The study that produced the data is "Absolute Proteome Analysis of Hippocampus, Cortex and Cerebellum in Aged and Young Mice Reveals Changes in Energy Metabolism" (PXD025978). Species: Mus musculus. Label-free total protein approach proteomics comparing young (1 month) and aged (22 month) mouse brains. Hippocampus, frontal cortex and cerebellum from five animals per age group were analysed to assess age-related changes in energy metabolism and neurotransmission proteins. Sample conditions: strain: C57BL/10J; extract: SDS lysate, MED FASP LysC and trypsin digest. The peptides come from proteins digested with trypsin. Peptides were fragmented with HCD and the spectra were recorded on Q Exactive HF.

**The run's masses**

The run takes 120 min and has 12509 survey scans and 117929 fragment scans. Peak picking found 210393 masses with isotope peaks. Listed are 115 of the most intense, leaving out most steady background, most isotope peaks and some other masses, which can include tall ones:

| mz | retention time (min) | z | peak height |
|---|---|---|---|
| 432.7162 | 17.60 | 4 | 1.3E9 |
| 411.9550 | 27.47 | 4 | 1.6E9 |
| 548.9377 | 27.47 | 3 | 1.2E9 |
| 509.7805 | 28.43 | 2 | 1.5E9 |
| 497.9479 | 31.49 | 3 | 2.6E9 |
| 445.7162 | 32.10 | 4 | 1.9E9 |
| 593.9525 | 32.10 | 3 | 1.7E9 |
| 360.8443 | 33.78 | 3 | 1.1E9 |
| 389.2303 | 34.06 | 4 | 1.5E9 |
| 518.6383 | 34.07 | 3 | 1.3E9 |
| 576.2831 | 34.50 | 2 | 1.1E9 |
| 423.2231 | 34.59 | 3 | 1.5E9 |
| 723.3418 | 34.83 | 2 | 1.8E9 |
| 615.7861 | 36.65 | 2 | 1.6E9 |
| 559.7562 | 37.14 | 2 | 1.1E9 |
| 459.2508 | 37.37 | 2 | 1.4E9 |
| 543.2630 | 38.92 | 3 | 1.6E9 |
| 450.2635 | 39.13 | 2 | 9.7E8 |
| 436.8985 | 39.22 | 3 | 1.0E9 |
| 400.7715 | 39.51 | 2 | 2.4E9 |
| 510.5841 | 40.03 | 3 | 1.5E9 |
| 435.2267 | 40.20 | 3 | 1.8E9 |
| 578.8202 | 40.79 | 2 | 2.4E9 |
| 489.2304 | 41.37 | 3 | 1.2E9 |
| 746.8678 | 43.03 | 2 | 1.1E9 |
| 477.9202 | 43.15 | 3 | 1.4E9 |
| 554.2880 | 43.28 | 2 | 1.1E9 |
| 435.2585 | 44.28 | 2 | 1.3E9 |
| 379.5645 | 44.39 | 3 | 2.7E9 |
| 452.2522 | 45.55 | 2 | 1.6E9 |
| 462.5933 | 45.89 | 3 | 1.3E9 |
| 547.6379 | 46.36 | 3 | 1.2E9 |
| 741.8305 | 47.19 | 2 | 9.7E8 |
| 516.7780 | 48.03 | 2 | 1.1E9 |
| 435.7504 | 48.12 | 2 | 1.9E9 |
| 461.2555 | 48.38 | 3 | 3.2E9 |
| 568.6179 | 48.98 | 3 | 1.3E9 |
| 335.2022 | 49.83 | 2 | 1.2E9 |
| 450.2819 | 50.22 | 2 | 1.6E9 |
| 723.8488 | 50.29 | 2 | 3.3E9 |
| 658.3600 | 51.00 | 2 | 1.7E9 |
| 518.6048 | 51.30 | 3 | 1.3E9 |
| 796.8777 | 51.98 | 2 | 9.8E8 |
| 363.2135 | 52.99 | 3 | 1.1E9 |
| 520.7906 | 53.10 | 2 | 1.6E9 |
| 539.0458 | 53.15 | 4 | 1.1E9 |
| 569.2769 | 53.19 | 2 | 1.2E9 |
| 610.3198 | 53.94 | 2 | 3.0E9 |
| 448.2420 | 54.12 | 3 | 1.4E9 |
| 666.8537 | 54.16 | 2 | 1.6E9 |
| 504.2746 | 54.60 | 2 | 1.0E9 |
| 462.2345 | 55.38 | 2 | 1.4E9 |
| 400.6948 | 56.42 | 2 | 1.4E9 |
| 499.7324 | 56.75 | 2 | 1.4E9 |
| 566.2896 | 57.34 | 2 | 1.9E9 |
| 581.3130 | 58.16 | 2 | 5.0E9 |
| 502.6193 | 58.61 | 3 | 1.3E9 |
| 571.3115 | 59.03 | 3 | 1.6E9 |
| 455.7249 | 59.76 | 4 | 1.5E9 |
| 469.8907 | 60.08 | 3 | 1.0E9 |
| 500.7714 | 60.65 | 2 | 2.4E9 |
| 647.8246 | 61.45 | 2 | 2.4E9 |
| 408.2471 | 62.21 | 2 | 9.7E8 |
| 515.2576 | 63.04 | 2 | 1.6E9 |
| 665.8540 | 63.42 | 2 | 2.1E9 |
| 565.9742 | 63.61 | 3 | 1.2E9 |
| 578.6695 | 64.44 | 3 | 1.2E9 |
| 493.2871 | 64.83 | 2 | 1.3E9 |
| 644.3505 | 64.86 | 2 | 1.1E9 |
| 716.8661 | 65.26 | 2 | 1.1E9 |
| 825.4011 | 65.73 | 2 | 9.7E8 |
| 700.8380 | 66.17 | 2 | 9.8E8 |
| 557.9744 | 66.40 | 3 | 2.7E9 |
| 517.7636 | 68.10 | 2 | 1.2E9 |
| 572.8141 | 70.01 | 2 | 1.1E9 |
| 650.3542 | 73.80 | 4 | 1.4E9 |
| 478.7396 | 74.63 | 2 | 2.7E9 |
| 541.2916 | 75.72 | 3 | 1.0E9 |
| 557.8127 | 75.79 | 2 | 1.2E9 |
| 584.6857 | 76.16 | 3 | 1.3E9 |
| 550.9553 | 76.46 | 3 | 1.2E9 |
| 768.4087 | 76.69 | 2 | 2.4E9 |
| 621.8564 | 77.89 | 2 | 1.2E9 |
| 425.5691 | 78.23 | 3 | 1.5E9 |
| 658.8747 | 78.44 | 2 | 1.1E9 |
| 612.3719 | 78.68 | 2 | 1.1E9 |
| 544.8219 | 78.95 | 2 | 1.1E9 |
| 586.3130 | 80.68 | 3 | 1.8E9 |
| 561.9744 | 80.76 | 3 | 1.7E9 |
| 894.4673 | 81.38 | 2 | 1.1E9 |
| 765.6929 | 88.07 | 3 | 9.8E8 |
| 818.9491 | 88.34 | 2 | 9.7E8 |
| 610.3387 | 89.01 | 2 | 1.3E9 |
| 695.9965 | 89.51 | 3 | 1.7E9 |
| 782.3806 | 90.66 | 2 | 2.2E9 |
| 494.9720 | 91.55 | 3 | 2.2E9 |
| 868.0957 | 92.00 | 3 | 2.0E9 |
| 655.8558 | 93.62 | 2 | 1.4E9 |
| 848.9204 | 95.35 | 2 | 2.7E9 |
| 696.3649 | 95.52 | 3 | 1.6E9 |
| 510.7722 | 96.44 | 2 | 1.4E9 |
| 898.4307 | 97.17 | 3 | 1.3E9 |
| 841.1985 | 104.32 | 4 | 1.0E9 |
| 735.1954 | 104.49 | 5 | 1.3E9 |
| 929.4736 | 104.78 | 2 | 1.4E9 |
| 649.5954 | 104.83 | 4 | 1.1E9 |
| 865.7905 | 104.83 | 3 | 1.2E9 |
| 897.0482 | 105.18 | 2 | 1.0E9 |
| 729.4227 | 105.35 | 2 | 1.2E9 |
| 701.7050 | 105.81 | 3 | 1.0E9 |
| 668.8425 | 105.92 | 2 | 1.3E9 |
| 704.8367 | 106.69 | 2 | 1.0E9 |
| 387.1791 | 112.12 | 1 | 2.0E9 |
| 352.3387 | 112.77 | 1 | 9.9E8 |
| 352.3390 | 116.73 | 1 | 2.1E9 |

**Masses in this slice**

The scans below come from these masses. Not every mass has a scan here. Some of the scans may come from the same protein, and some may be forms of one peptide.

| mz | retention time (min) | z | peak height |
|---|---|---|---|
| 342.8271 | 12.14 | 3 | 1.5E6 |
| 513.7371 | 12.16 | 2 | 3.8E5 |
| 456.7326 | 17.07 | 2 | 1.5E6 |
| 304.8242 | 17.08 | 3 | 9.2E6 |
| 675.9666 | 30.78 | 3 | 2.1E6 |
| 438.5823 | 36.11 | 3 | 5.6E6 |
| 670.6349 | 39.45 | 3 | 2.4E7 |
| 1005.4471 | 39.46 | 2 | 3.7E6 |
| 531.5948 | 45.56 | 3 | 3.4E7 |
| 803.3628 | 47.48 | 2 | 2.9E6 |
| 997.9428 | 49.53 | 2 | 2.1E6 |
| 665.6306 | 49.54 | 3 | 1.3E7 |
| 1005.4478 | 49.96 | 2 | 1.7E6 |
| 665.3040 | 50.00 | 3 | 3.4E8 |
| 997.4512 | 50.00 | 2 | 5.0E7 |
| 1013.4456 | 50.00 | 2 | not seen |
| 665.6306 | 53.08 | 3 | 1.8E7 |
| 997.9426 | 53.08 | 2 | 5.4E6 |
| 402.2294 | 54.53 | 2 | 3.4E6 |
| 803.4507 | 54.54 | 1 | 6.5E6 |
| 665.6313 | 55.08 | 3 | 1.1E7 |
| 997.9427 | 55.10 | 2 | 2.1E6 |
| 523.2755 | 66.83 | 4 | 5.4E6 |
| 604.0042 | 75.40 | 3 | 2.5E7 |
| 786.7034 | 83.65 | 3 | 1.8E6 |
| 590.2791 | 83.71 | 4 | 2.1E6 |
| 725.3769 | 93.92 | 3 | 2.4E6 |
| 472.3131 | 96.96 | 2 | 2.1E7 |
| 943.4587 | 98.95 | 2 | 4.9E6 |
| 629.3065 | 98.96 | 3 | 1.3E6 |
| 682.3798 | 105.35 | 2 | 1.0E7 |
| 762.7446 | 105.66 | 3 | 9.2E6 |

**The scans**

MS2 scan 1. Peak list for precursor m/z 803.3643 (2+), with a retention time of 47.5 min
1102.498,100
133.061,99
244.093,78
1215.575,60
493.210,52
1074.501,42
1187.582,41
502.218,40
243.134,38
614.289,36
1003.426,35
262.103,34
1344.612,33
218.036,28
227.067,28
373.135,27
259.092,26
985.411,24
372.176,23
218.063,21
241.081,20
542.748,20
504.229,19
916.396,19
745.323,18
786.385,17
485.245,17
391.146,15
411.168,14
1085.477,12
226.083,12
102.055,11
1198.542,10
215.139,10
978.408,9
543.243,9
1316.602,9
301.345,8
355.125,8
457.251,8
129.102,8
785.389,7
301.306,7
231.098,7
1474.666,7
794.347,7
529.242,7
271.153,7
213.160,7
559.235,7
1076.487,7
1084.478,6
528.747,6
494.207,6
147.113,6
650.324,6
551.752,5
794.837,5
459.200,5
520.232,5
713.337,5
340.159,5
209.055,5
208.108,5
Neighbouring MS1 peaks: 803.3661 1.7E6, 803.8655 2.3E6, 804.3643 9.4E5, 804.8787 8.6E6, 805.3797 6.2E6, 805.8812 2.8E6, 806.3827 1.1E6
Peak labels: {"y1 +N": 133.06, "y2 +E": 262.10, "y3 +E": 391.15, "y4 +I": 504.23, "b2 +NR": 271.15, "b4 +DV": 485.25, "b5 +E": 614.29, "b6 +M": 745.32, "b8 +GN": 916.40, "b9 +S": 1003.43, "b9 2+": 502.22, "b10 +V": 1102.50, "b10 2+": 551.75, "b11 +I": 1215.58, "b12 +E": 1344.61, "y2-H2O": 244.09, "y3-H2O": 373.14, "y13-NH3": 1474.67, "b9-H2O": 985.41, "b9-H2O 2+": 493.21, "b10-H2O": 1084.48, "b10-NH3": 1085.48, "b10-H2O 2+": 542.75, "b10-NH3 2+": 543.24, "b11-NH3": 1198.54, "a4": 457.25, "a10": 1074.50, "a11": 1187.58, "precursor-H2O 2+": 794.35, "precursor-NH3 2+": 794.84, "int(VI)": 213.16, "int(IE-CO)": 215.14, "int(EE-CO)": 231.10, "int(EE-H2O)": 241.08, "int(IE)": 243.13, "int(EE)": 259.09, "int(IEE)": 372.18, "imm E": 102.06}
Best match: NRDVEMGNSVIEEN
Reliability: 99%

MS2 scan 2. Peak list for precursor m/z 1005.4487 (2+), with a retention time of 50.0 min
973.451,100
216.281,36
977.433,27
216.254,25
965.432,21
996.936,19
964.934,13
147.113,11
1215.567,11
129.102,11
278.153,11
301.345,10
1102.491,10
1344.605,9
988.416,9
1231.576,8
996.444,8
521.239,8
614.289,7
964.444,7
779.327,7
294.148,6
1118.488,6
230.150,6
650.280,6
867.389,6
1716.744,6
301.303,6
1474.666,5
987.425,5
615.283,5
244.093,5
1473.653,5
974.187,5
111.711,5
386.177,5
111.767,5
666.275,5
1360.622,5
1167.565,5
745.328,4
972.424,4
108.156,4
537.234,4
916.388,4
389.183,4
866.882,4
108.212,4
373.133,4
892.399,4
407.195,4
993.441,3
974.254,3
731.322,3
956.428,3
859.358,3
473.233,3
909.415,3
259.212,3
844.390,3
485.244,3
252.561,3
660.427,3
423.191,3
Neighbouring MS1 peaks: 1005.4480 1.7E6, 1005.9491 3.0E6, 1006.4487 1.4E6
Compared with scan 1, this peptide measures about 404.17 Da heavier. Recurring here: scan 1's b4, b5, b6, b8, b10, b11 and b12. Moved by the same mass: scan 1's y1 to 537.23 (y4 here), y2 to 666.28 (y5 here).
Peak labels: {"y1 +K": 147.11, "y2 +M(+15.99)": 294.15, "y3 +E": 423.19, "y4 +N": 537.23, "y5 +E": 666.28, "b3 +NRD": 386.18, "b4 +V": 485.24, "b5 +E": 614.29, "b6 +M": 745.33, "b8 +GN": 916.39, "b10 +SV": 1102.49, "b11 +I": 1215.57, "b12 +E": 1344.61, "b13 +E": 1473.65, "b15 +NE": 1716.74, "y1-H2O": 129.10, "y2-CH4SO": 230.15, "y4-CH4SO": 473.23, "y6-CH4SO": 731.32, "precursor-CH4SO 2+": 973.45, "precursor-H2O 2+": 996.44, "precursor-NH3 2+": 996.94, "int(EEN)": 373.13, "b13 13C": 1474.67}
Best match: NRDVEMGNSVIEENEM(+15.99)K
Reliability: 75%
Could also be: NRDVEM(+15.99)GNSVIEENEMK (25%)
Too few site-determining ions to place the modification firmly.

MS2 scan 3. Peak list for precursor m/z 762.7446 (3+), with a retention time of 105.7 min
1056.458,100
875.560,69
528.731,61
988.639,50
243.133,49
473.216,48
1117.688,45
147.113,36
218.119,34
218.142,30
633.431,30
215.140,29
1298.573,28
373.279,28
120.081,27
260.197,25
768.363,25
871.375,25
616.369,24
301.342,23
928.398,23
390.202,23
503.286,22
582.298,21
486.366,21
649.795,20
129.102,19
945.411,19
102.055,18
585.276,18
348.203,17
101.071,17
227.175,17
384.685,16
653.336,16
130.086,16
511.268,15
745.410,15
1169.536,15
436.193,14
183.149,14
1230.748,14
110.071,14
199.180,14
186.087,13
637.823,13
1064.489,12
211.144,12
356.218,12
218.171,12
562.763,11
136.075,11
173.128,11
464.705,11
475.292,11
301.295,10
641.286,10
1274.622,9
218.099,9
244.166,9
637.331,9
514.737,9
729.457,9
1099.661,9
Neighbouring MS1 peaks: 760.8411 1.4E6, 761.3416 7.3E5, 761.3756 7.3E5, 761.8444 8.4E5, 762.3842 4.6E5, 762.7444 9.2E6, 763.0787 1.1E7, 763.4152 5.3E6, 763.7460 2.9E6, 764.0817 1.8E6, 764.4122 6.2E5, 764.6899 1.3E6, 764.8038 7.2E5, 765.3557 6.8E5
Peak labels: {"y1 +K": 147.11, "y2 +L": 260.20, "y3 +L": 373.28, "y4 +L": 486.37, "y5 +F": 633.43, "y7 +LE": 875.56, "y8 +I": 988.64, "y9 +E": 1117.69, "y10 +L": 1230.75, "b2 +PL": 211.14, "b3 +H": 348.20, "b4 +Y": 511.27, "b5 +A": 582.30, "b6 +A": 653.34, "b7 +D": 768.36, "b7 2+": 384.69, "b8 +C": 871.38, "b8 2+": 436.19, "b9 +G": 928.40, "b9 2+": 464.71, "b10 +Q": 1056.46, "b10 2+": 528.73, "b11 +L": 1169.54, "b11 2+": 585.28, "b12 +E": 1298.57, "b12 2+": 649.80, "y1-H2O": 129.10, "y1-NH3": 130.09, "y9-H2O": 1099.66, "b12-NH3 2+": 641.29, "a2": 183.15, "int(GQ)": 186.09, "int(IL-CO)": 199.18, "int(LE-CO)": 215.14, "int(IL)": 227.18, "int(LE)": 243.13, "int(LEI)": 356.22, "int(LEF)": 390.20, "int(ILEF)": 503.29, "imm Q": 101.07, "imm E": 102.06, "imm H": 110.07, "imm F": 120.08, "imm Y": 136.08}
Best match: PLHYAADCGQLEILEFLLLK
Reliability: 99%

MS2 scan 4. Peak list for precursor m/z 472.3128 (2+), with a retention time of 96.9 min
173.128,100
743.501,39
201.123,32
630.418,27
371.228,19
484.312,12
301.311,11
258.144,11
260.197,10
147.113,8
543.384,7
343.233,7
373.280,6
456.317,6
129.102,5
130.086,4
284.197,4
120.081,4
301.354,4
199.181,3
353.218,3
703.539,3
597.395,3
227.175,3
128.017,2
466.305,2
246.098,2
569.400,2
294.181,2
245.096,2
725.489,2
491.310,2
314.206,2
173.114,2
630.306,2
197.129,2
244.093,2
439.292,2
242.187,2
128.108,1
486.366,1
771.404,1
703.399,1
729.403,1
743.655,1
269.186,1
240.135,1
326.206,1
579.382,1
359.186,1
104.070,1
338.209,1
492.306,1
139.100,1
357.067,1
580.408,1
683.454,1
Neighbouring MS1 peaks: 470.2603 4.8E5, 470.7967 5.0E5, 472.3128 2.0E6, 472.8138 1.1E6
Peak labels: {"y1 +K": 147.11, "y2 +I": 260.20, "y3 +L": 373.28, "y4 +L": 486.37, "y5 +G": 543.38, "y6 +S": 630.42, "y7 +L": 743.50, "b2 +SL": 201.12, "b3 +L": 314.21, "y1-H2O": 129.10, "y1-NH3": 130.09, "y2-H2O": 242.19, "y7-H2O": 725.49, "a2": 173.13, "int(LL-CO)": 199.18, "int(LL)": 227.18, "int(LSG-H2O)": 240.14, "int(LSG)": 258.14, "int(GLL)": 284.20, "int(LLSG)": 371.23}
Best match: SLLSGLLIK
Reliability: 98%

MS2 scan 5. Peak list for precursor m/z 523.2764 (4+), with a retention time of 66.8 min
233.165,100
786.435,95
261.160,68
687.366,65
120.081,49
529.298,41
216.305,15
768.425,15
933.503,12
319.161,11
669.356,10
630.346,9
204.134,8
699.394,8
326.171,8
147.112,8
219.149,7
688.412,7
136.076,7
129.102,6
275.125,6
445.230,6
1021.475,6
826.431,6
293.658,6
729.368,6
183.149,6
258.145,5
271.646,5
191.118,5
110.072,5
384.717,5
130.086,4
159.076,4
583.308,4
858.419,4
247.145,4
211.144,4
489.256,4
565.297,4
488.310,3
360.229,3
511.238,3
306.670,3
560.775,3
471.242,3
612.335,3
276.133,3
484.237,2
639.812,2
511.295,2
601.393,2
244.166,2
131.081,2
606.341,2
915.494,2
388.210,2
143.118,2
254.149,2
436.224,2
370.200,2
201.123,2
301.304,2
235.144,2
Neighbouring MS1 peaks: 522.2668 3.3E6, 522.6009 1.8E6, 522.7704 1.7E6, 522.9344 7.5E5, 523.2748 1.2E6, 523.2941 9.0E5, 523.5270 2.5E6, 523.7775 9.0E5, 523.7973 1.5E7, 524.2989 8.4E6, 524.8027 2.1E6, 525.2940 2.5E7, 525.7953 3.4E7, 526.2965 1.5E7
Peak labels: {"y1 +K": 147.11, "y4 +SCV": 436.22, "y7 +GHV": 729.37, "y8 +E": 858.42, "y9 +Y": 1021.48, "y9 2+": 511.24, "y10 2+ +V": 560.78, "y12 2+ +SA": 639.81, "b2 +HH": 275.13, "b3 +I": 388.21, "b4 +T": 489.26, "b5 2+ +P": 293.66, "b6 +L": 699.39, "y1-H2O": 129.10, "y1-NH3": 130.09, "b3-H2O": 370.20, "b4-H2O": 471.24, "imm H": 110.07, "imm Y": 136.08}
Best match: HHITPLLSAVYEGHVSCVK
Reliability: 90%
Probable second peptide in the scan: LFVGTPIDGK/2 at m/z 523.80, with y2 204.13, b2 261.16, y3 319.16, b3 360.23, y5 529.30, y6 630.35, y7 687.37, y8 786.44, y9 933.50

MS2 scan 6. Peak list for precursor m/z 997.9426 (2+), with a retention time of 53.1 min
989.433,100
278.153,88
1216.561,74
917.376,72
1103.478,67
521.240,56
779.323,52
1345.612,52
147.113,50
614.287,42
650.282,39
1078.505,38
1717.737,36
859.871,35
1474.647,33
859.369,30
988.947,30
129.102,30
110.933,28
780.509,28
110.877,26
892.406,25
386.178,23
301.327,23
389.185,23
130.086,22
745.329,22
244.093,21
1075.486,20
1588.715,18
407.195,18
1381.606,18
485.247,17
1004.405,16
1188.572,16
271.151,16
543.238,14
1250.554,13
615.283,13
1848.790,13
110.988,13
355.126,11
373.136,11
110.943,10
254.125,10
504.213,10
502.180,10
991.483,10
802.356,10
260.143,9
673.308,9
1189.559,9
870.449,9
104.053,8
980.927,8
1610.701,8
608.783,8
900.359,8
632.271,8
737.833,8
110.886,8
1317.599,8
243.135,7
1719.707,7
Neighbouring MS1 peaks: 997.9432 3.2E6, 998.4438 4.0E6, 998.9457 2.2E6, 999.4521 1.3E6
Compared with scan 1, the neutral mass is about 389.16 Da heavier. The peaks in common include that scan's b2, b4, b5 and b6.
Peak labels: {"y1 +K": 147.11, "y2 +M": 278.15, "y3 +E": 407.20, "y4 +N": 521.24, "y5 +E": 650.28, "y6 +E": 779.32, "y7 +I": 892.41, "y8 +V": 991.48, "y9 +S": 1078.51, "y11 +GN(+0.98)": 1250.55, "y12 +M": 1381.61, "b2 +NR": 271.15, "b3 +D": 386.18, "b4 +V": 485.25, "b5 +E": 614.29, "b6 +M": 745.33, "b7 +G": 802.36, "b8 +N(+0.98)": 917.38, "b9 +S": 1004.41, "b10 +V": 1103.48, "b11 +I": 1216.56, "b11 2+": 608.78, "b12 +E": 1345.61, "b12 2+": 673.31, "b13 +E": 1474.65, "b13 2+": 737.83, "b15 +NE": 1717.74, "b15 2+": 859.37, "b16 +M": 1848.79, "y1-H2O": 129.10, "y1-NH3": 130.09, "y2-H2O": 260.14, "y3-H2O": 389.19, "y4-NH3": 504.21, "y5-H2O": 632.27, "b2-NH3": 254.13, "b8-NH3": 900.36, "b10-H2O 2+": 543.24, "a10": 1075.49, "a11": 1188.57, "precursor-H2O 2+": 988.95, "precursor-NH3 2+": 989.43, "int(IE)": 243.14, "int(EN)": 244.09, "int(EEN-H2O)": 355.13, "int(EEN)": 373.14, "int(EENE)": 502.18, "imm M": 104.05, "b15 2+ 13C": 859.87}
Best match: NRDVEMGN(+0.98)SVIEENEMK
Reliability: 99%

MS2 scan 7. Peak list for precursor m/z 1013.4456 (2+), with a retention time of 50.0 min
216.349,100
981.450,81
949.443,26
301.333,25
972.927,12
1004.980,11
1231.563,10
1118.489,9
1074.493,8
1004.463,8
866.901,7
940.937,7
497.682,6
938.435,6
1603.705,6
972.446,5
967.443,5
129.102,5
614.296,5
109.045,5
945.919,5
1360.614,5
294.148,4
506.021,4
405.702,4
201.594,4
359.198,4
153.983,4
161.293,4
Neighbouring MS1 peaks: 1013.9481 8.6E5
Peak labels: {"y2 +M(+15.99)K": 294.15, "b5": 614.30, "b10": 1118.49, "b11 +I": 1231.56, "b12 +E": 1360.61, "b14 +EN": 1603.71, "y1-H2O": 129.10, "precursor-CH4SO 2+": 981.45}
Best match: NRDVEM(+15.99)GNSVIEENEM(+15.99)K
Reliability: 90%

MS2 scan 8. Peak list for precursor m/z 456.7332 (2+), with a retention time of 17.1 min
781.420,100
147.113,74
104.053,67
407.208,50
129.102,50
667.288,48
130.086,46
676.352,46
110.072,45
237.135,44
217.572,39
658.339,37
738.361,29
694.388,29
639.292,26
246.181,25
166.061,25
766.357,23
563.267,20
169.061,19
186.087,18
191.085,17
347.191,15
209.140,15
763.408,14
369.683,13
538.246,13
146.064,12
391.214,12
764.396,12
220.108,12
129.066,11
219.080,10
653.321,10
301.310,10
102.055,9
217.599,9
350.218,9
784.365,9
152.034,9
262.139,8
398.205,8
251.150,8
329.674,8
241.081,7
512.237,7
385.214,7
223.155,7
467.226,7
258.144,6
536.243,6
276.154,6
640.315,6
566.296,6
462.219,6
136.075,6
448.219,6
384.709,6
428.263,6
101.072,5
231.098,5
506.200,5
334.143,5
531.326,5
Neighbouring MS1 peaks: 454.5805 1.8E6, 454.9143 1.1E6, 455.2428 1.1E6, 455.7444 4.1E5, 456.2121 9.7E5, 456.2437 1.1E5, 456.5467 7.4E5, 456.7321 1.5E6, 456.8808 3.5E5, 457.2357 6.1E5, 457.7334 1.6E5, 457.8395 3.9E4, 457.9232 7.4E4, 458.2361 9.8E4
Peak labels: {"y1 +K": 147.11, "y2 +V": 246.18, "y4 +RE": 531.33, "y5 +Y": 694.39, "y6 +S": 781.42, "y6 2+": 391.21, "b2 +MS": 219.08, "b4 +YR": 538.25, "b5 +E": 667.29, "b6 +V": 766.36, "y1-H2O": 129.10, "y1-NH3": 130.09, "y6-H2O": 763.41, "y6-NH3": 764.40, "a2": 191.09, "a5": 639.29, "a6": 738.36, "precursor-NH3 2+": 448.22, "int(SYRE)": 536.24, "imm E": 102.06, "imm M": 104.05, "imm Y": 136.08}
Best match: MSYREVK
Reliability: 99%
Probable second peptide in the scan: VHLTDAEK/2 at m/z 456.74, with b2 237.14, y2 276.15, y3 347.19, b3 350.22, y4 462.22, y5 563.27, b5 566.30, y6 676.35

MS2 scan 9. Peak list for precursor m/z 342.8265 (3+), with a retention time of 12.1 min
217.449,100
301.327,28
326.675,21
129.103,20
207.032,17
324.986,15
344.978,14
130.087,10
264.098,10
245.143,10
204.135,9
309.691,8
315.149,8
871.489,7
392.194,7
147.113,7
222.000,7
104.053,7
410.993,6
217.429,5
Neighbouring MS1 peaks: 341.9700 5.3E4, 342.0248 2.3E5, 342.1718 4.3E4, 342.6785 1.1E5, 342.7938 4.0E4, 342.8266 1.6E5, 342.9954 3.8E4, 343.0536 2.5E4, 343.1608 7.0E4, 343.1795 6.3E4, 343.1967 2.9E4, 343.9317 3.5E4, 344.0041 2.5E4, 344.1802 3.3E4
Peak labels: {"y1 +K": 147.11, "y2 +G": 204.14, "y4 2+ +RE": 245.14, "y5 2+ +Y": 326.68, "y6 2+ +M": 392.19, "y1-H2O": 129.10, "y1-NH3": 130.09, "imm M": 104.05}
Best match: ENMYREGK
Reliability: 99%

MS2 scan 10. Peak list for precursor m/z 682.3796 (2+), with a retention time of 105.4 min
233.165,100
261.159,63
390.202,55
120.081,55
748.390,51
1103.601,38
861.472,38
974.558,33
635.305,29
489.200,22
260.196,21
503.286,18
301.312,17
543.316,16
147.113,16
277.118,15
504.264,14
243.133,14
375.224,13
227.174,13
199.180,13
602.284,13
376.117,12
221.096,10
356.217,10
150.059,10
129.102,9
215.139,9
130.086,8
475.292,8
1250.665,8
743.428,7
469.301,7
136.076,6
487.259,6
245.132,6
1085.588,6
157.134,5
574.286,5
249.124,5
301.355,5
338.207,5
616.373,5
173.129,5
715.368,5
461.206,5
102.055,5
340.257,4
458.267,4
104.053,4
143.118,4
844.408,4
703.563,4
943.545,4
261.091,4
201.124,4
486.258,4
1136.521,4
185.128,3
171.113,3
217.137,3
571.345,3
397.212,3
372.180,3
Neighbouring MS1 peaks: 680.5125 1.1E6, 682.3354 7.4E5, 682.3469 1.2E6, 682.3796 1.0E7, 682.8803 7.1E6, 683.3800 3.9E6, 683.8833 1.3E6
Peak labels: {"y1 +K": 147.11, "y2 +I": 260.20, "y3 +D": 375.22, "y4 +E": 504.26, "y5 +M": 635.31, "y6 +L": 748.39, "y7 +I": 861.47, "y8 +L": 974.56, "y9 +E": 1103.60, "y10 +F": 1250.67, "b2 +LF": 261.16, "b3 +E": 390.20, "b4 +L": 503.29, "b5 +I": 616.37, "y1-H2O": 129.10, "y1-NH3": 130.09, "y4-H2O": 486.26, "y9-H2O": 1085.59, "a2": 233.17, "a4": 475.29, "int(LI-CO)": 199.18, "int(EL-CO)": 215.14, "int(LM-CO)": 217.14, "int(LI)": 227.17, "int(EL)": 243.13, "int(LM)": 245.13, "int(FE-CO)": 249.12, "int(ME)": 261.09, "int(FE)": 277.12, "int(ELI-H2O)": 338.21, "int(LIL)": 340.26, "int(ELI)": 356.22, "int(MED)": 376.12, "int(ELIL)": 469.30, "int(ILME)": 487.26, "int(LMED)": 489.20, "imm E": 102.06, "imm M": 104.05, "imm F": 120.08}
Best match: LFELILMEDIK
Reliability: 99%

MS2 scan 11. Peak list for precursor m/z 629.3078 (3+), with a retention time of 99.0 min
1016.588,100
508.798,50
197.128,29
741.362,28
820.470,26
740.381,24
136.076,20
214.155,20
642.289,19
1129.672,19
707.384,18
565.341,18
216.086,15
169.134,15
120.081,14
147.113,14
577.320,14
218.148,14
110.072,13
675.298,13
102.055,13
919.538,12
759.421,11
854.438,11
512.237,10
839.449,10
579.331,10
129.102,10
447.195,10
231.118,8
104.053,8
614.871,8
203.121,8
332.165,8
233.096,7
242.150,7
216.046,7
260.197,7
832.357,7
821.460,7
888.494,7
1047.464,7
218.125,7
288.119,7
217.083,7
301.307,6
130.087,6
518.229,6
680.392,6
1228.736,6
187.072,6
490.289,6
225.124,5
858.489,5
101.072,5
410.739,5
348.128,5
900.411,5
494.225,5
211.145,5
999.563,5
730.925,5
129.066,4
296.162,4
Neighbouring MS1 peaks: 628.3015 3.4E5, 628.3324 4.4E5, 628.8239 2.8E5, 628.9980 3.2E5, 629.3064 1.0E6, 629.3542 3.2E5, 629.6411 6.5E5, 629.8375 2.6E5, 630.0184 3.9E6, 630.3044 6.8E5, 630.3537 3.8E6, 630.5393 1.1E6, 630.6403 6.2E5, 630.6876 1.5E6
Peak labels: {"y1 +K": 147.11, "y2 +I": 260.20, "y4 +TE": 490.29, "y5 +S": 577.32, "y6 +Y": 740.38, "y7 +V": 839.45, "b2 +VP": 197.13, "b6": 675.30, "b10": 1047.46, "y1-H2O": 129.10, "y1-NH3": 130.09, "b9-H2O": 900.41, "a2": 169.13, "imm E": 102.06, "imm M": 104.05, "imm F": 120.08, "imm Y": 136.08}
Best match: VPFCPMVGSEVYSTEIK
Reliability: 99%

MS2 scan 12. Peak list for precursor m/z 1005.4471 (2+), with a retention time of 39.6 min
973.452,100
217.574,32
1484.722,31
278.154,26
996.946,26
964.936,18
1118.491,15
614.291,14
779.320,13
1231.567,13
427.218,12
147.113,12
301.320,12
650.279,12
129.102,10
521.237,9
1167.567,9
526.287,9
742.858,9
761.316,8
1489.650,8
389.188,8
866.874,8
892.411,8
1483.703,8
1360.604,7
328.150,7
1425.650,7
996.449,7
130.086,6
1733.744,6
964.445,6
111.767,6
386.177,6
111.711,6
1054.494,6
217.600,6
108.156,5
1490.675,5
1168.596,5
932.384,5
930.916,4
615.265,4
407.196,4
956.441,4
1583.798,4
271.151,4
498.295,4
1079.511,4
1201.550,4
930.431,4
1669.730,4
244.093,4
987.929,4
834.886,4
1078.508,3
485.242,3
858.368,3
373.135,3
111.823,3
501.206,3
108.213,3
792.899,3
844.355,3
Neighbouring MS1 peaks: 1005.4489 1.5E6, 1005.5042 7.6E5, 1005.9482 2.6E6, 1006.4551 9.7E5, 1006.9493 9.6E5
Against scan 7, this peptide measures about 16.00 Da lighter. Recurring here: that scan's b5, b10, b11 and b12. Moved by the same mass: scan 7's y2 to 278.15.
Peak labels: {"y1 +K": 147.11, "y2 +M": 278.15, "y3 +E": 407.20, "y4 +N": 521.24, "y5 +E": 650.28, "y6 +E": 779.32, "y7 +I": 892.41, "y9 +SV": 1078.51, "b2 +NR": 271.15, "b3 +D": 386.18, "b4 +V": 485.24, "b5 +E": 614.29, "b6 +M(+15.99)": 761.32, "b8 +GN": 932.38, "b10 +SV": 1118.49, "b11 +I": 1231.57, "b12 +E": 1360.60, "b13 +E": 1489.65, "b15 2+ +NE": 866.87, "y1-H2O": 129.10, "y1-NH3": 130.09, "y3-H2O": 389.19, "y8-H2O": 973.45, "b9-H2O 2+": 501.21, "b10-CH4SO": 1054.49, "b11-CH4SO": 1167.57, "b13-CH4SO": 1425.65, "b15-NH3 2+": 858.37, "precursor-H2O 2+": 996.45, "precursor-NH3 2+": 996.95, "int(EN)": 244.09, "int(EEN)": 373.14, "y9 13C": 1079.51}
Best match: NRDVEM(+15.99)GNSVIEENEMK
Reliability: 99%

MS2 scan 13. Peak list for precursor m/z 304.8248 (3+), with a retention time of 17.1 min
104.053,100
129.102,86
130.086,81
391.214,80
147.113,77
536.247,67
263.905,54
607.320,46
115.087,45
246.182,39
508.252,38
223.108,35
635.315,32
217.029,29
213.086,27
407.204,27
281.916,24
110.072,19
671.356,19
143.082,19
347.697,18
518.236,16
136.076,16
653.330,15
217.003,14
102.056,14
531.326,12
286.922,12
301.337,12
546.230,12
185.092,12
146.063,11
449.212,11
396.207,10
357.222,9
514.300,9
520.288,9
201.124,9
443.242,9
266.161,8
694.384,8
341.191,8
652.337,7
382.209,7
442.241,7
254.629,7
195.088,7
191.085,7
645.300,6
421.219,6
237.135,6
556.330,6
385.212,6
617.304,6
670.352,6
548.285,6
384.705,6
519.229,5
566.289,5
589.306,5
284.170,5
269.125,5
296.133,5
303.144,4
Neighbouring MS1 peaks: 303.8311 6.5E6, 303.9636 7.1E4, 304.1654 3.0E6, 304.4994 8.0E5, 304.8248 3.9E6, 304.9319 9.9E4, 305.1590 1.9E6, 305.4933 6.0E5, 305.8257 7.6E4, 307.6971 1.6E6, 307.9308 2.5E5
The same neutral mass as scan 8, in a different charge state and at about the same time. Recurring here: that scan's y1, y2, y4, y5 and y6 2+.
Peak labels: {"y1 +K": 147.11, "y2 +V": 246.18, "y4 +RE": 531.33, "y4 2+": 266.16, "y5 +Y": 694.38, "y5 2+": 347.70, "y6 2+ +S": 391.21, "y1-H2O": 129.10, "y1-NH3": 130.09, "y4-NH3": 514.30, "y6-H2O 2+": 382.21, "a2": 191.09, "int(SYR)": 407.20, "int(YRE)": 449.21, "int(SYRE)": 536.25, "int(YREV)": 548.29, "imm E": 102.06, "imm M": 104.05, "imm Y": 136.08}
Best match: MSYREVK
Reliability: 99%

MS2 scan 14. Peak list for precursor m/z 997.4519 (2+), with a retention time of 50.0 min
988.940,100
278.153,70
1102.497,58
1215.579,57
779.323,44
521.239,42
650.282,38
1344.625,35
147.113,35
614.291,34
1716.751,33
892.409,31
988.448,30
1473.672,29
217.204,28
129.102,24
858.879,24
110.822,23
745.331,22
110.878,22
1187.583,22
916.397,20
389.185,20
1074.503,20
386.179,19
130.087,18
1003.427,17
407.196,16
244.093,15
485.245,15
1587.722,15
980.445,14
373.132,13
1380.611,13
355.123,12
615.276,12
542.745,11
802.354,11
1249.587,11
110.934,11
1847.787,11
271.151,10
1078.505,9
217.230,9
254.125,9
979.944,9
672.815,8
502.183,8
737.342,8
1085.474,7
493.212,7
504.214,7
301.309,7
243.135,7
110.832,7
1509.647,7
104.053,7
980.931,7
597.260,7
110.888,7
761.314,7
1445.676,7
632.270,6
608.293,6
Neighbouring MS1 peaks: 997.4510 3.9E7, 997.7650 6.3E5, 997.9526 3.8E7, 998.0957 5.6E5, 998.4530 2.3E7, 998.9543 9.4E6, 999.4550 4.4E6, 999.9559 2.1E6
Against scan 6, the neutral mass is about 0.98 Da lighter. Shared peaks include that scan's y1, y2, y3, y4, y5, y6, y7 and y9. Shifted by that mass, divided by the ion's charge: scan 6's b8 to 916.40, b9 to 1003.43, b10 to 1102.50, b11 to 1215.58, b11 2+ to 608.29.
Peak labels: {"y1 +K": 147.11, "y2 +M": 278.15, "y3 +E": 407.20, "y4 +N": 521.24, "y5 +E": 650.28, "y6 +E": 779.32, "y7 +I": 892.41, "y9 +SV": 1078.51, "y11 +GN": 1249.59, "y12 +M": 1380.61, "y13 +E": 1509.65, "b2 +NR": 271.15, "b3 +D": 386.18, "b4 +V": 485.25, "b5 +E": 614.29, "b6 +M": 745.33, "b7 +G": 802.35, "b8 +N": 916.40, "b9 +S": 1003.43, "b10 +V": 1102.50, "b11 +I": 1215.58, "b11 2+": 608.29, "b12 +E": 1344.63, "b12 2+": 672.82, "b13 +E": 1473.67, "b13 2+": 737.34, "b14 +N": 1587.72, "b15 +E": 1716.75, "b15 2+": 858.88, "b16 +M": 1847.79, "y1-H2O": 129.10, "y1-NH3": 130.09, "y3-H2O": 389.19, "y4-NH3": 504.21, "y5-H2O": 632.27, "y6-H2O": 761.31, "b2-NH3": 254.13, "b5-NH3": 597.26, "b9-H2O 2+": 493.21, "b10-NH3": 1085.47, "b10-H2O 2+": 542.75, "a10": 1074.50, "a11": 1187.58, "a13": 1445.68, "precursor-H2O 2+": 988.45, "precursor-NH3 2+": 988.94, "int(IE)": 243.14, "int(EN)": 244.09, "imm M": 104.05}
Best match: NRDVEMGNSVIEENEMK
Reliability: 99%

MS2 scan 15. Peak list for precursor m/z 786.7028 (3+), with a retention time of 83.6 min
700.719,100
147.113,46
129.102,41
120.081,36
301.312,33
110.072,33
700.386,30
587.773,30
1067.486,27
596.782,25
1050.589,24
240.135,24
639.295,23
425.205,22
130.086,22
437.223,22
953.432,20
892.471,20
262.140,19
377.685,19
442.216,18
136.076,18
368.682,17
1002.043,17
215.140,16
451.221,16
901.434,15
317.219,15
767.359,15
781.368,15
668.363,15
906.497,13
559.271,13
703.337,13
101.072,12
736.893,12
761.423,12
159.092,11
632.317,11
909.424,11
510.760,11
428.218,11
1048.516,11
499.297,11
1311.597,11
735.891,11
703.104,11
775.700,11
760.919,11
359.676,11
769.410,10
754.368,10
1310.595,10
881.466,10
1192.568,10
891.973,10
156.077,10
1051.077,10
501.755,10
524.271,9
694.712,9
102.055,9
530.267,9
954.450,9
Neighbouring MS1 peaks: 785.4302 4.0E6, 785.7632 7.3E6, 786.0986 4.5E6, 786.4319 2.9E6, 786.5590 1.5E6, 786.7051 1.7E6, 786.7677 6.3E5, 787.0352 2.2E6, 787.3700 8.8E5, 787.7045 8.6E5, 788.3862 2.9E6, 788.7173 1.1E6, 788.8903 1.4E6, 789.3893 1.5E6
Peak labels: {"y1 +K": 147.11, "y2 +D": 262.14, "y3 +Y": 425.21, "y4 +V": 524.27, "y5 +D": 639.30, "y6 +Q": 767.36, "y7 +W": 953.43, "y8 +N": 1067.49, "y11 +SGV": 1310.60, "b4": 530.27, "b6 +HS": 754.37, "b6 2+": 377.69, "b7 +F": 901.43, "b7 2+": 451.22, "b8 +F": 1048.52, "b10 +SG": 1192.57, "b10 2+": 596.78, "b12 2+ +VN": 703.34, "y1-H2O": 129.10, "y1-NH3": 130.09, "b6-H2O 2+": 368.68, "b7-H2O 2+": 442.22, "b9-H2O 2+": 559.27, "b10-H2O 2+": 587.77, "b15-NH3 2+": 909.42, "a1": 102.06, "a2": 215.14, "imm Q": 101.07, "imm H": 110.07, "imm F": 120.08, "imm Y": 136.08, "imm W": 159.09, "y11 13C": 1311.60}
Best match: EIMRHSFFSGVNWQDVYDK
Reliability: 99%

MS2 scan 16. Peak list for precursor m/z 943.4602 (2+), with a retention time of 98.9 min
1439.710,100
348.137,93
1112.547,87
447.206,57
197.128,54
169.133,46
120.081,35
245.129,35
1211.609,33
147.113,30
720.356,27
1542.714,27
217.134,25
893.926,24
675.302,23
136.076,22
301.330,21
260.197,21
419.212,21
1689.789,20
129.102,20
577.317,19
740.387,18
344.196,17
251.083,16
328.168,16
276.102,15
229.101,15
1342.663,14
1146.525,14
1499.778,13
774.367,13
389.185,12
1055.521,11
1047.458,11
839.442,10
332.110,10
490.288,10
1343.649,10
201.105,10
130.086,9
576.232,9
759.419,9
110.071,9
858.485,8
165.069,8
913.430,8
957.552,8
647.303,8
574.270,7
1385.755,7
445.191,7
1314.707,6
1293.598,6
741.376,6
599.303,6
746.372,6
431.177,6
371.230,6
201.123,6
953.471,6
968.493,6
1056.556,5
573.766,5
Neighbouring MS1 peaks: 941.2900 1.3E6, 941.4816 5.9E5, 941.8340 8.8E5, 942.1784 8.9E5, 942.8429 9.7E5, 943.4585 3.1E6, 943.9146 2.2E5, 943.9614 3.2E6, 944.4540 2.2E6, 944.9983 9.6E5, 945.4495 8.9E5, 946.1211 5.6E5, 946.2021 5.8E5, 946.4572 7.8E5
The same neutral mass as scan 11, in a different charge state and at about the same time. Recurring here: that scan's b6, b10, y1, y2, y4, y5, y6 and y7.
Peak labels: {"y1 +K": 147.11, "y2 +I": 260.20, "y4 +TE": 490.29, "y5 +S": 577.32, "y6 +Y": 740.39, "y7 +V": 839.44, "y8 +E": 968.49, "y9 +S": 1055.52, "y10 +G": 1112.55, "y11 +V": 1211.61, "y12 +M": 1342.66, "y13 +P": 1439.71, "y13 2+": 720.36, "y14 +C": 1542.71, "y15 +F": 1689.79, "y16 2+ +P": 893.93, "b2 +VP": 197.13, "b3 +F": 344.20, "b4 +C": 447.21, "b6 +PM": 675.30, "b7 +V": 774.37, "b10 +GSE": 1047.46, "b11 +V": 1146.53, "y1-H2O": 129.10, "y1-NH3": 130.09, "y3-H2O": 371.23, "a2": 169.13, "a4": 419.21, "a6": 647.30, "a7": 746.37, "int(PM-CO)": 201.11, "int(PF-CO)": 217.13, "int(PM)": 229.10, "int(PF)": 245.13, "int(FC)": 251.08, "int(PMV)": 328.17, "int(CPM)": 332.11, "int(PFC)": 348.14, "int(CPMV)": 431.18, "int(PFCP)": 445.19, "int(PFCPM)": 576.23, "imm F": 120.08, "imm Y": 136.08}
Best match: VPFCPMVGSEVYSTEIK
Reliability: 99%

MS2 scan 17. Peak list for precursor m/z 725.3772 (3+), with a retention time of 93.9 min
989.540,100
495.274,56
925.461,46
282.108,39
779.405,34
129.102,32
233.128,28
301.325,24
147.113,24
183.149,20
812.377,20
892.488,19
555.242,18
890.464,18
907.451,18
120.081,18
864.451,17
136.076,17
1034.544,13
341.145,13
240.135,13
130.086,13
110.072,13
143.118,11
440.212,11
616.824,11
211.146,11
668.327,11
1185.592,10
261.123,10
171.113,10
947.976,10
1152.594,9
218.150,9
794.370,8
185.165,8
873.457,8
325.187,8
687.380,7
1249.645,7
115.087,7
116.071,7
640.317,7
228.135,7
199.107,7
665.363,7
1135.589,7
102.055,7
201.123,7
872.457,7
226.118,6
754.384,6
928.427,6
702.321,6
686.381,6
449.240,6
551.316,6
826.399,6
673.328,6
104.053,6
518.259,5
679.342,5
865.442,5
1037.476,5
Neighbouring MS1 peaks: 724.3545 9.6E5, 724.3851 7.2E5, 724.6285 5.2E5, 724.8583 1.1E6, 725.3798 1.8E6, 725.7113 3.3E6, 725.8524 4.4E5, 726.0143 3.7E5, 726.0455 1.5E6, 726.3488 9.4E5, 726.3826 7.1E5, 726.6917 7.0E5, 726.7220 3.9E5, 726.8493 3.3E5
Peak labels: {"y1 +K": 147.11, "y2 +A": 218.15, "y5 +FSV": 551.32, "y6 +N": 665.36, "y7 +N": 779.41, "y8 +L": 892.49, "y9 +P": 989.54, "y9 2+": 495.27, "y10 +Y": 1152.59, "b7": 812.38, "b8 +L": 925.46, "y1-H2O": 129.10, "y1-NH3": 130.09, "y2-NH3": 201.12, "y11-NH3 2+": 616.82, "b2-H2O": 240.14, "b4-H2O 2+": 233.13, "b6-H2O": 679.34, "b7-H2O": 794.37, "b8-H2O": 907.45, "a1": 102.06, "int(VA-CO)": 143.12, "int(VA)": 171.11, "int(LP-CO)": 183.15, "int(LP)": 211.15, "int(PQ)": 226.12, "int(LN)": 228.14, "int(PY)": 261.12, "int(PLN)": 325.19, "int(PQD)": 341.15, "int(PQDV)": 440.21, "int(PQDVD)": 555.24, "int(PQDVDL)": 668.33, "int(PLNNFS)": 673.33, "imm F": 120.08, "imm Y": 136.08}
Best match: EKPQDVDLPYPLNNFSVAK
Reliability: 99%

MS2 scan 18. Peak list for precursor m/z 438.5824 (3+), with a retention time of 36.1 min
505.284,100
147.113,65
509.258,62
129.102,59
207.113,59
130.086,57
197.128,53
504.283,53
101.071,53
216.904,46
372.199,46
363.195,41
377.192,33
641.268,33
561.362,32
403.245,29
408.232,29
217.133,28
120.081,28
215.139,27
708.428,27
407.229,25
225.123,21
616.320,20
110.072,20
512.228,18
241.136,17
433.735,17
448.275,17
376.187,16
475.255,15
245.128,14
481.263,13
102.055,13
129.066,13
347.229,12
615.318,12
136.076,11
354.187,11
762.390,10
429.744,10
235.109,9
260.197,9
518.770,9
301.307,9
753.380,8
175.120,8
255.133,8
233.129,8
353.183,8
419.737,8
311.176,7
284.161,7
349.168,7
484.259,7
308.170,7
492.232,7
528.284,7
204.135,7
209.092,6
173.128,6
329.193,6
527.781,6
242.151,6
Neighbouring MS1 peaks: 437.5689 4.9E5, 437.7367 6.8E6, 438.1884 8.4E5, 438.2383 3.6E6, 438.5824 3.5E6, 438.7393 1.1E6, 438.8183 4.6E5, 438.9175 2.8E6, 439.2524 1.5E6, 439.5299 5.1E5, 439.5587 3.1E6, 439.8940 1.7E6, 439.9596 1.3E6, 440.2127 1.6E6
Peak labels: {"y1 +K": 147.11, "y2 +L": 260.20, "y3 +S": 347.23, "y4 +T": 448.28, "y5 +L": 561.36, "y6 +F": 708.43, "y7 2+ +P": 403.25, "b3 +NTR": 372.20, "b4 +H": 509.26, "b4 2+": 255.13, "b6 +PF": 753.38, "b6 2+": 377.19, "b7 2+ +L": 433.74, "b8 2+ +T": 484.26, "b9 2+ +S": 527.78, "y1-H2O": 129.10, "y1-NH3": 130.09, "b3-H2O": 354.19, "b4-NH3": 492.23, "b8-H2O 2+": 475.26, "b9-H2O 2+": 518.77, "a4": 481.26, "imm H": 110.07, "imm F": 120.08, "b9 2+ 13C": 528.28}
Best match: NTRHPFLTSLK
Reliability: 99%

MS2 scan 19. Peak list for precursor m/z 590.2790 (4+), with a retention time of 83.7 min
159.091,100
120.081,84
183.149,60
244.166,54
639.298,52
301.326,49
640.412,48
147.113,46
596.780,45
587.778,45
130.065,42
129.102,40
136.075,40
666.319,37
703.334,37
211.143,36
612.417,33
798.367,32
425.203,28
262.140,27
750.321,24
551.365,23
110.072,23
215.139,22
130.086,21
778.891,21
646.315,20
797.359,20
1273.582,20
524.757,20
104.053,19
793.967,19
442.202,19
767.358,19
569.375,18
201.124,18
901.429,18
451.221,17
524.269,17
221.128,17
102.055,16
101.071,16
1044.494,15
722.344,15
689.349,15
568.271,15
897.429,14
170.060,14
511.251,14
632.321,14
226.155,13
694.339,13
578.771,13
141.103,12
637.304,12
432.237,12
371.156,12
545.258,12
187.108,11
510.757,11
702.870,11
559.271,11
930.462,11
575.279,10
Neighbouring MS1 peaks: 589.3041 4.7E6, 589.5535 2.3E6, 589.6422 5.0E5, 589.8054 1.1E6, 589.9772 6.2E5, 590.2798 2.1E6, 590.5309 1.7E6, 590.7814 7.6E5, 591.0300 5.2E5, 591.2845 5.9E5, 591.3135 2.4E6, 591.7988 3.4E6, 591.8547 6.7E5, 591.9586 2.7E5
The same neutral mass as scan 15, in a different charge state and at about the same time. The peaks in common include that scan's b10 2+, b12 2+, y1, y2, y3, y4, y5 and y6.
Peak labels: {"y1 +K": 147.11, "y2 +D": 262.14, "y3 +Y": 425.20, "y4 +V": 524.27, "y5 +D": 639.30, "y6 +Q": 767.36, "b7": 901.43, "b7 2+": 451.22, "b8 2+ +F": 524.76, "b9 2+ +S": 568.27, "b10 2+ +G": 596.78, "b11 2+ +V": 646.32, "b12 2+ +N": 703.33, "y1-H2O": 129.10, "y1-NH3": 130.09, "y6-NH3": 750.32, "b9-H2O 2+": 559.27, "b10-H2O 2+": 587.78, "b11-H2O 2+": 637.30, "b12-H2O 2+": 694.34, "a1": 102.06, "a2": 215.14, "imm Q": 101.07, "imm M": 104.05, "imm H": 110.07, "imm F": 120.08, "imm Y": 136.08, "imm W": 159.09}
Best match: EIMRHSFFSGVNWQDVYDK
Reliability: 99%

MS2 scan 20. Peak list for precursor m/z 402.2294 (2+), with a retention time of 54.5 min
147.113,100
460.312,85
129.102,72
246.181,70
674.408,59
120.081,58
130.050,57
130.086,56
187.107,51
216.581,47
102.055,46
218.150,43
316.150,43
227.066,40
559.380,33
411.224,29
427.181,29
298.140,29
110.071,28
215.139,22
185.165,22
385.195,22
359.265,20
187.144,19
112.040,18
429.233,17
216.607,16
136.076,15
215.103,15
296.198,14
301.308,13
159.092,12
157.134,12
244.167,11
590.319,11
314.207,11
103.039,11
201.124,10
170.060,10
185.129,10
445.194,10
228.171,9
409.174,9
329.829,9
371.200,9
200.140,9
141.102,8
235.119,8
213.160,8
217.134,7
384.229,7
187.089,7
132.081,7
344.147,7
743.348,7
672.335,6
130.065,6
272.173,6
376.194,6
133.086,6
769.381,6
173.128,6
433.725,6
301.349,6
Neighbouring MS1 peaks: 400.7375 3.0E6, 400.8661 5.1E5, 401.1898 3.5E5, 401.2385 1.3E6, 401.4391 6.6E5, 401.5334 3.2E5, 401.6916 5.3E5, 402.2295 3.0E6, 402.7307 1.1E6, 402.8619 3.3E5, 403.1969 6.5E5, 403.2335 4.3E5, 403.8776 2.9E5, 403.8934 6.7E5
Peak labels: {"y1 +K": 147.11, "y2 +V": 246.18, "y3 +I": 359.27, "y4 +T": 460.31, "y5 +V": 559.38, "y6 +D": 674.41, "b1 +(+42.01)-S": 130.05, "b3 +DV": 344.15, "b4 +T": 445.19, "y1-H2O": 129.10, "y1-NH3": 130.09, "y2-H2O": 228.17, "b2-H2O": 227.07, "b4-H2O": 427.18, "a1": 102.06, "a3": 316.15, "int(VT-CO)": 173.13, "int(IV-CO)": 185.17, "int(DV-CO)": 187.11, "int(TI-CO)": 187.14, "int(VT)": 201.12, "int(IV)": 213.16, "int(DV)": 215.10, "int(TI)": 215.14, "int(VTI-H2O)": 296.20, "int(VTI)": 314.21, "int(DVTI)": 429.23}
Best match: (+42.01)-SDVTIVK
Reliability: 99%

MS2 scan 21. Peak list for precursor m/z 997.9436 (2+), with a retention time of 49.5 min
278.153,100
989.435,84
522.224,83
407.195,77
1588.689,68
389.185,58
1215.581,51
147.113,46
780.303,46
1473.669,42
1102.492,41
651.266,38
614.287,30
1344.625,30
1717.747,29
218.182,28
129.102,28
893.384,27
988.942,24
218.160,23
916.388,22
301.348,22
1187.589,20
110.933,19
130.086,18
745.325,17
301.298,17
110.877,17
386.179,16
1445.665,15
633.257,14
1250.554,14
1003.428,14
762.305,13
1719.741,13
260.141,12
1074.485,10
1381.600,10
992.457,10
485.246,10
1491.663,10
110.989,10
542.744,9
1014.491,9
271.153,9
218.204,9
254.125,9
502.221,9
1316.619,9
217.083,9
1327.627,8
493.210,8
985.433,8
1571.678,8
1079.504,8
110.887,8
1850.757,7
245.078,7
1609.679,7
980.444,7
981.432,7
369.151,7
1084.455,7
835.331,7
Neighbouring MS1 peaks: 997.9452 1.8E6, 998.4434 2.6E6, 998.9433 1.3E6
Same precursor as scan 6, but 4 min earlier. A modification may sit on another residue here, which would move the fragments between the two sites. Shared peaks include scan 6's b5, b6, b15, y1, y2, y3, y11 and y12.
Peak labels: {"y1 +K": 147.11, "y2 +M": 278.15, "y3 +E": 407.20, "y4 +N(+0.98)": 522.22, "y5 +E": 651.27, "y6 +E": 780.30, "y7 +I": 893.38, "y8 +V": 992.46, "y9 +S": 1079.50, "y11 +GN": 1250.55, "y12 +M": 1381.60, "b2 +NR": 271.15, "b3 +D": 386.18, "b4 +V": 485.25, "b5 +E": 614.29, "b6 +M": 745.33, "b8 +GN": 916.39, "b9 +S": 1003.43, "b9 2+": 502.22, "b10 +V": 1102.49, "b11 +I": 1215.58, "b12 +E": 1344.63, "b13 +E": 1473.67, "b14 +N(+0.98)": 1588.69, "b15 +E": 1717.75, "y1-H2O": 129.10, "y1-NH3": 130.09, "y2-H2O": 260.14, "y3-H2O": 389.19, "y5-H2O": 633.26, "y6-H2O": 762.31, "b2-NH3": 254.13, "b3-NH3": 369.15, "b9-H2O": 985.43, "b9-H2O 2+": 493.21, "b10-H2O 2+": 542.74, "b14-NH3": 1571.68, "a11": 1187.59, "a12": 1316.62, "a13": 1445.67, "precursor-H2O 2+": 988.94, "precursor-NH3 2+": 989.44, "int(EN(+0.98)-CO)": 217.08, "int(EN(+0.98))": 245.08}
Best match: NRDVEMGNSVIEEN(+0.98)EMK
Reliability: 99%

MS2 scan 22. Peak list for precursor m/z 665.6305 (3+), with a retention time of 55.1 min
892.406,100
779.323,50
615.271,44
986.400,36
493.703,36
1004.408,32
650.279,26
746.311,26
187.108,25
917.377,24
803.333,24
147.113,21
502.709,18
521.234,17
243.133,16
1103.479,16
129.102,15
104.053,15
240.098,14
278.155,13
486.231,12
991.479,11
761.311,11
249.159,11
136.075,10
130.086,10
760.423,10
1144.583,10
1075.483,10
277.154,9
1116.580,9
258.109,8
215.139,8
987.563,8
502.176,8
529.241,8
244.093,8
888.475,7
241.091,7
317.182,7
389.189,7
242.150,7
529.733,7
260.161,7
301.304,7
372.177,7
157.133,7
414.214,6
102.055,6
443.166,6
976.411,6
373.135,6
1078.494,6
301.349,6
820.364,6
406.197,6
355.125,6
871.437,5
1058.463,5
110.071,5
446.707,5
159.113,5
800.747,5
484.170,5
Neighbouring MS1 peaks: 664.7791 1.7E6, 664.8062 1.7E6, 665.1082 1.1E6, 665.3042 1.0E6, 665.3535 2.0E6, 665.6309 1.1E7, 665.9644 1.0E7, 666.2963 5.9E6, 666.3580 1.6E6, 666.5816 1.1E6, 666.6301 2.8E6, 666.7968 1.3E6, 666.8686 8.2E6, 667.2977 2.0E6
Same neutral mass as scan 6, at another charge, but 2 min later. A modification may sit on another residue here, which would move the fragments between the two sites. Shared peaks include that scan's y1, y2, y4, y5, y6, y7, y8 and y9.
Peak labels: {"y1 +K": 147.11, "y2 +M": 278.16, "y4 +NE": 521.23, "y5 +E": 650.28, "y6 +E": 779.32, "y7 +I": 892.41, "y7 2+": 446.71, "y8 +V": 991.48, "y9 +S": 1078.49, "b4": 486.23, "b5 +E": 615.27, "b6 +M": 746.31, "b7 +G": 803.33, "b8 +N": 917.38, "b9 +S": 1004.41, "b9 2+": 502.71, "b10 +V": 1103.48, "y1-H2O": 129.10, "y1-NH3": 130.09, "y3-H2O": 389.19, "y6-H2O": 761.31, "b9-H2O": 986.40, "b9-H2O 2+": 493.70, "a9": 976.41, "a10": 1075.48, "int(SV-CO)": 159.11, "int(SV)": 187.11, "int(IE-CO)": 215.14, "int(IE)": 243.13, "int(EN)": 244.09, "int(EEN-H2O)": 355.13, "int(IEE)": 372.18, "int(EEN)": 373.14, "int(EENE)": 502.18, "imm E": 102.06, "imm M": 104.05}
Best match: N(+0.98)RDVEMGNSVIEENEMK
Reliability: 98%

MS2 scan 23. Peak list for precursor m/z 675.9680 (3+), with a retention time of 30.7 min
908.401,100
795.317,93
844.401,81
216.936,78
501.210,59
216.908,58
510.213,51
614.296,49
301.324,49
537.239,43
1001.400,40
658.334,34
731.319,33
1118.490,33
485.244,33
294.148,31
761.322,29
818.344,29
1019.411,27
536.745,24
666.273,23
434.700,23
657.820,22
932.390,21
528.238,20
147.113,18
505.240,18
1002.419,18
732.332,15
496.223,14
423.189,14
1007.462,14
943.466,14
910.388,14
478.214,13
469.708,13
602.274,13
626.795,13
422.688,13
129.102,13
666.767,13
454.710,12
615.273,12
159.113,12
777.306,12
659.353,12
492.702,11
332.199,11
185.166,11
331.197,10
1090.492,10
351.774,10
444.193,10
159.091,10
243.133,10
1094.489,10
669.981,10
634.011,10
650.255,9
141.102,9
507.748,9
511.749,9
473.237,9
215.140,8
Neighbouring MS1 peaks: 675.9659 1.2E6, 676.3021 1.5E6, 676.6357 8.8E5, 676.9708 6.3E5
The same neutral mass as scan 7, in a different charge state, but 19 min earlier. Shared peaks include scan 7's b5, b10 and y2.
Peak labels: {"y1 +K": 147.11, "y2 +M(+15.99)": 294.15, "y3 +E": 423.19, "y4 +N": 537.24, "y5 +E": 666.27, "y6 +E": 795.32, "y7 +I": 908.40, "y7 2+": 454.71, "y8 +V": 1007.46, "y9 +S": 1094.49, "b4": 485.24, "b5 +E": 614.30, "b6 +M(+15.99)": 761.32, "b7 +G": 818.34, "b8 +N": 932.39, "b9 +S": 1019.41, "b9 2+": 510.21, "b10 +V": 1118.49, "y1-H2O": 129.10, "y4-CH4SO": 473.24, "y5-CH4SO": 602.27, "y6-CH4SO": 731.32, "y6-H2O": 777.31, "y7-CH4SO": 844.40, "y8-CH4SO": 943.47, "b9-H2O": 1001.40, "b9-H2O 2+": 501.21, "a10": 1090.49, "int(IE-CO)": 215.14, "int(IE)": 243.13}
Best match: NRDVEM(+15.99)GNSVIEENEM(+15.99)K
Reliability: 99%

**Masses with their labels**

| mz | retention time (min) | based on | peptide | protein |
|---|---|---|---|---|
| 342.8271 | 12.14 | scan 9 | ENMYREGK | Slc1a3 |
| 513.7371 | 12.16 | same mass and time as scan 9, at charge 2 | ENMYREGK | Slc1a3 |
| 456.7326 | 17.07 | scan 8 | MSYREVK | Slc1a3 |
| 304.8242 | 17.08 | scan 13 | MSYREVK | Slc1a3 |
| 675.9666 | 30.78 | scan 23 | NRDVEM(+15.99)GNSVIEENEM(+15.99)K | Slc1a3 |
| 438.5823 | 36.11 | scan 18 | NTRHPFLTSLK | Akt3 |
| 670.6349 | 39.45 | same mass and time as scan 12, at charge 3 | NRDVEM(+15.99)GNSVIEENEMK | Slc1a3 |
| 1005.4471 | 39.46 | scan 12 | NRDVEM(+15.99)GNSVIEENEMK | Slc1a3 |
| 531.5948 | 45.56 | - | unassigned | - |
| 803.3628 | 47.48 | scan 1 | NRDVEMGNSVIEEN | Slc1a3 |
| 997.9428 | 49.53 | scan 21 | NRDVEMGNSVIEEN(+0.98)EMK | Slc1a3 |
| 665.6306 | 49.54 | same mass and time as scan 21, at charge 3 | NRDVEMGNSVIEEN(+0.98)EMK | Slc1a3 |
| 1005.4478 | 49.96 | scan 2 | NRDVEMGNSVIEENEM(+15.99)K (site uncertain) | Slc1a3 |
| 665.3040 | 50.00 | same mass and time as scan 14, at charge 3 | NRDVEMGNSVIEENEMK | Slc1a3 |
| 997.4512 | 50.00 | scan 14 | NRDVEMGNSVIEENEMK | Slc1a3 |
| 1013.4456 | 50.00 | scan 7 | NRDVEM(+15.99)GNSVIEENEM(+15.99)K | Slc1a3 |
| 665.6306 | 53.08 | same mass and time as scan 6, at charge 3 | NRDVEMGN(+0.98)SVIEENEMK | Slc1a3 |
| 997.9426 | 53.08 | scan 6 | NRDVEMGN(+0.98)SVIEENEMK | Slc1a3 |
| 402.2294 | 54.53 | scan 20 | (+42.01)-SDVTIVK | Akt3 |
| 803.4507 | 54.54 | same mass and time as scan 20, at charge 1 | (+42.01)-SDVTIVK | Akt3 |
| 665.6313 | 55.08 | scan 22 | N(+0.98)RDVEMGNSVIEENEMK | Slc1a3 |
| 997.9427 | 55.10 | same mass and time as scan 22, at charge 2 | N(+0.98)RDVEMGNSVIEENEMK | Slc1a3 |
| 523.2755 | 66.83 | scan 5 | HHITPLLSAVYEGHVSCVK | Mtpn |
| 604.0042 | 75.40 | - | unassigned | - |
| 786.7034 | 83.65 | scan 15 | EIMRHSFFSGVNWQDVYDK | Akt3 |
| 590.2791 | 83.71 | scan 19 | EIMRHSFFSGVNWQDVYDK | Akt3 |
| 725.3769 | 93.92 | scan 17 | EKPQDVDLPYPLNNFSVAK | Akt3 |
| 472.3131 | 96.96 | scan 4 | SLLSGLLIK | Akt3 |
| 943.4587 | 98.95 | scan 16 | VPFCPMVGSEVYSTEIK | Ruvbl1 |
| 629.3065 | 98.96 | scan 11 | VPFCPMVGSEVYSTEIK | Ruvbl1 |
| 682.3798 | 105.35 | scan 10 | LFELILMEDIK | Akt3 |
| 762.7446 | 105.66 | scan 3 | PLHYAADCGQLEILEFLLLK | Mtpn |

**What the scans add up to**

- Scans 1, 2, 6, 7, 8, 9, 12, 13, 14, 21, 22 and 23: 4 peptides of Excitatory amino acid transporter 1 (Slc1a3, P56564). These scans cover residues 73-79, 153-160 and 504-520 of its 543 residues.
- Scans 3 and 5: 2 peptides of Myotrophin (Mtpn, P62774). These scans cover residues 38-57 and 67-85 of its 118 residues.
- Scans 4, 10, 15, 17, 18, 19 and 20: 6 peptides of RAC-gamma serine/threonine-protein kinase (Akt3, Q9WUA6). These scans cover residues 2-8, 40-58, 202-212, 354-364, 375-383 and 398-416 of its 479 residues.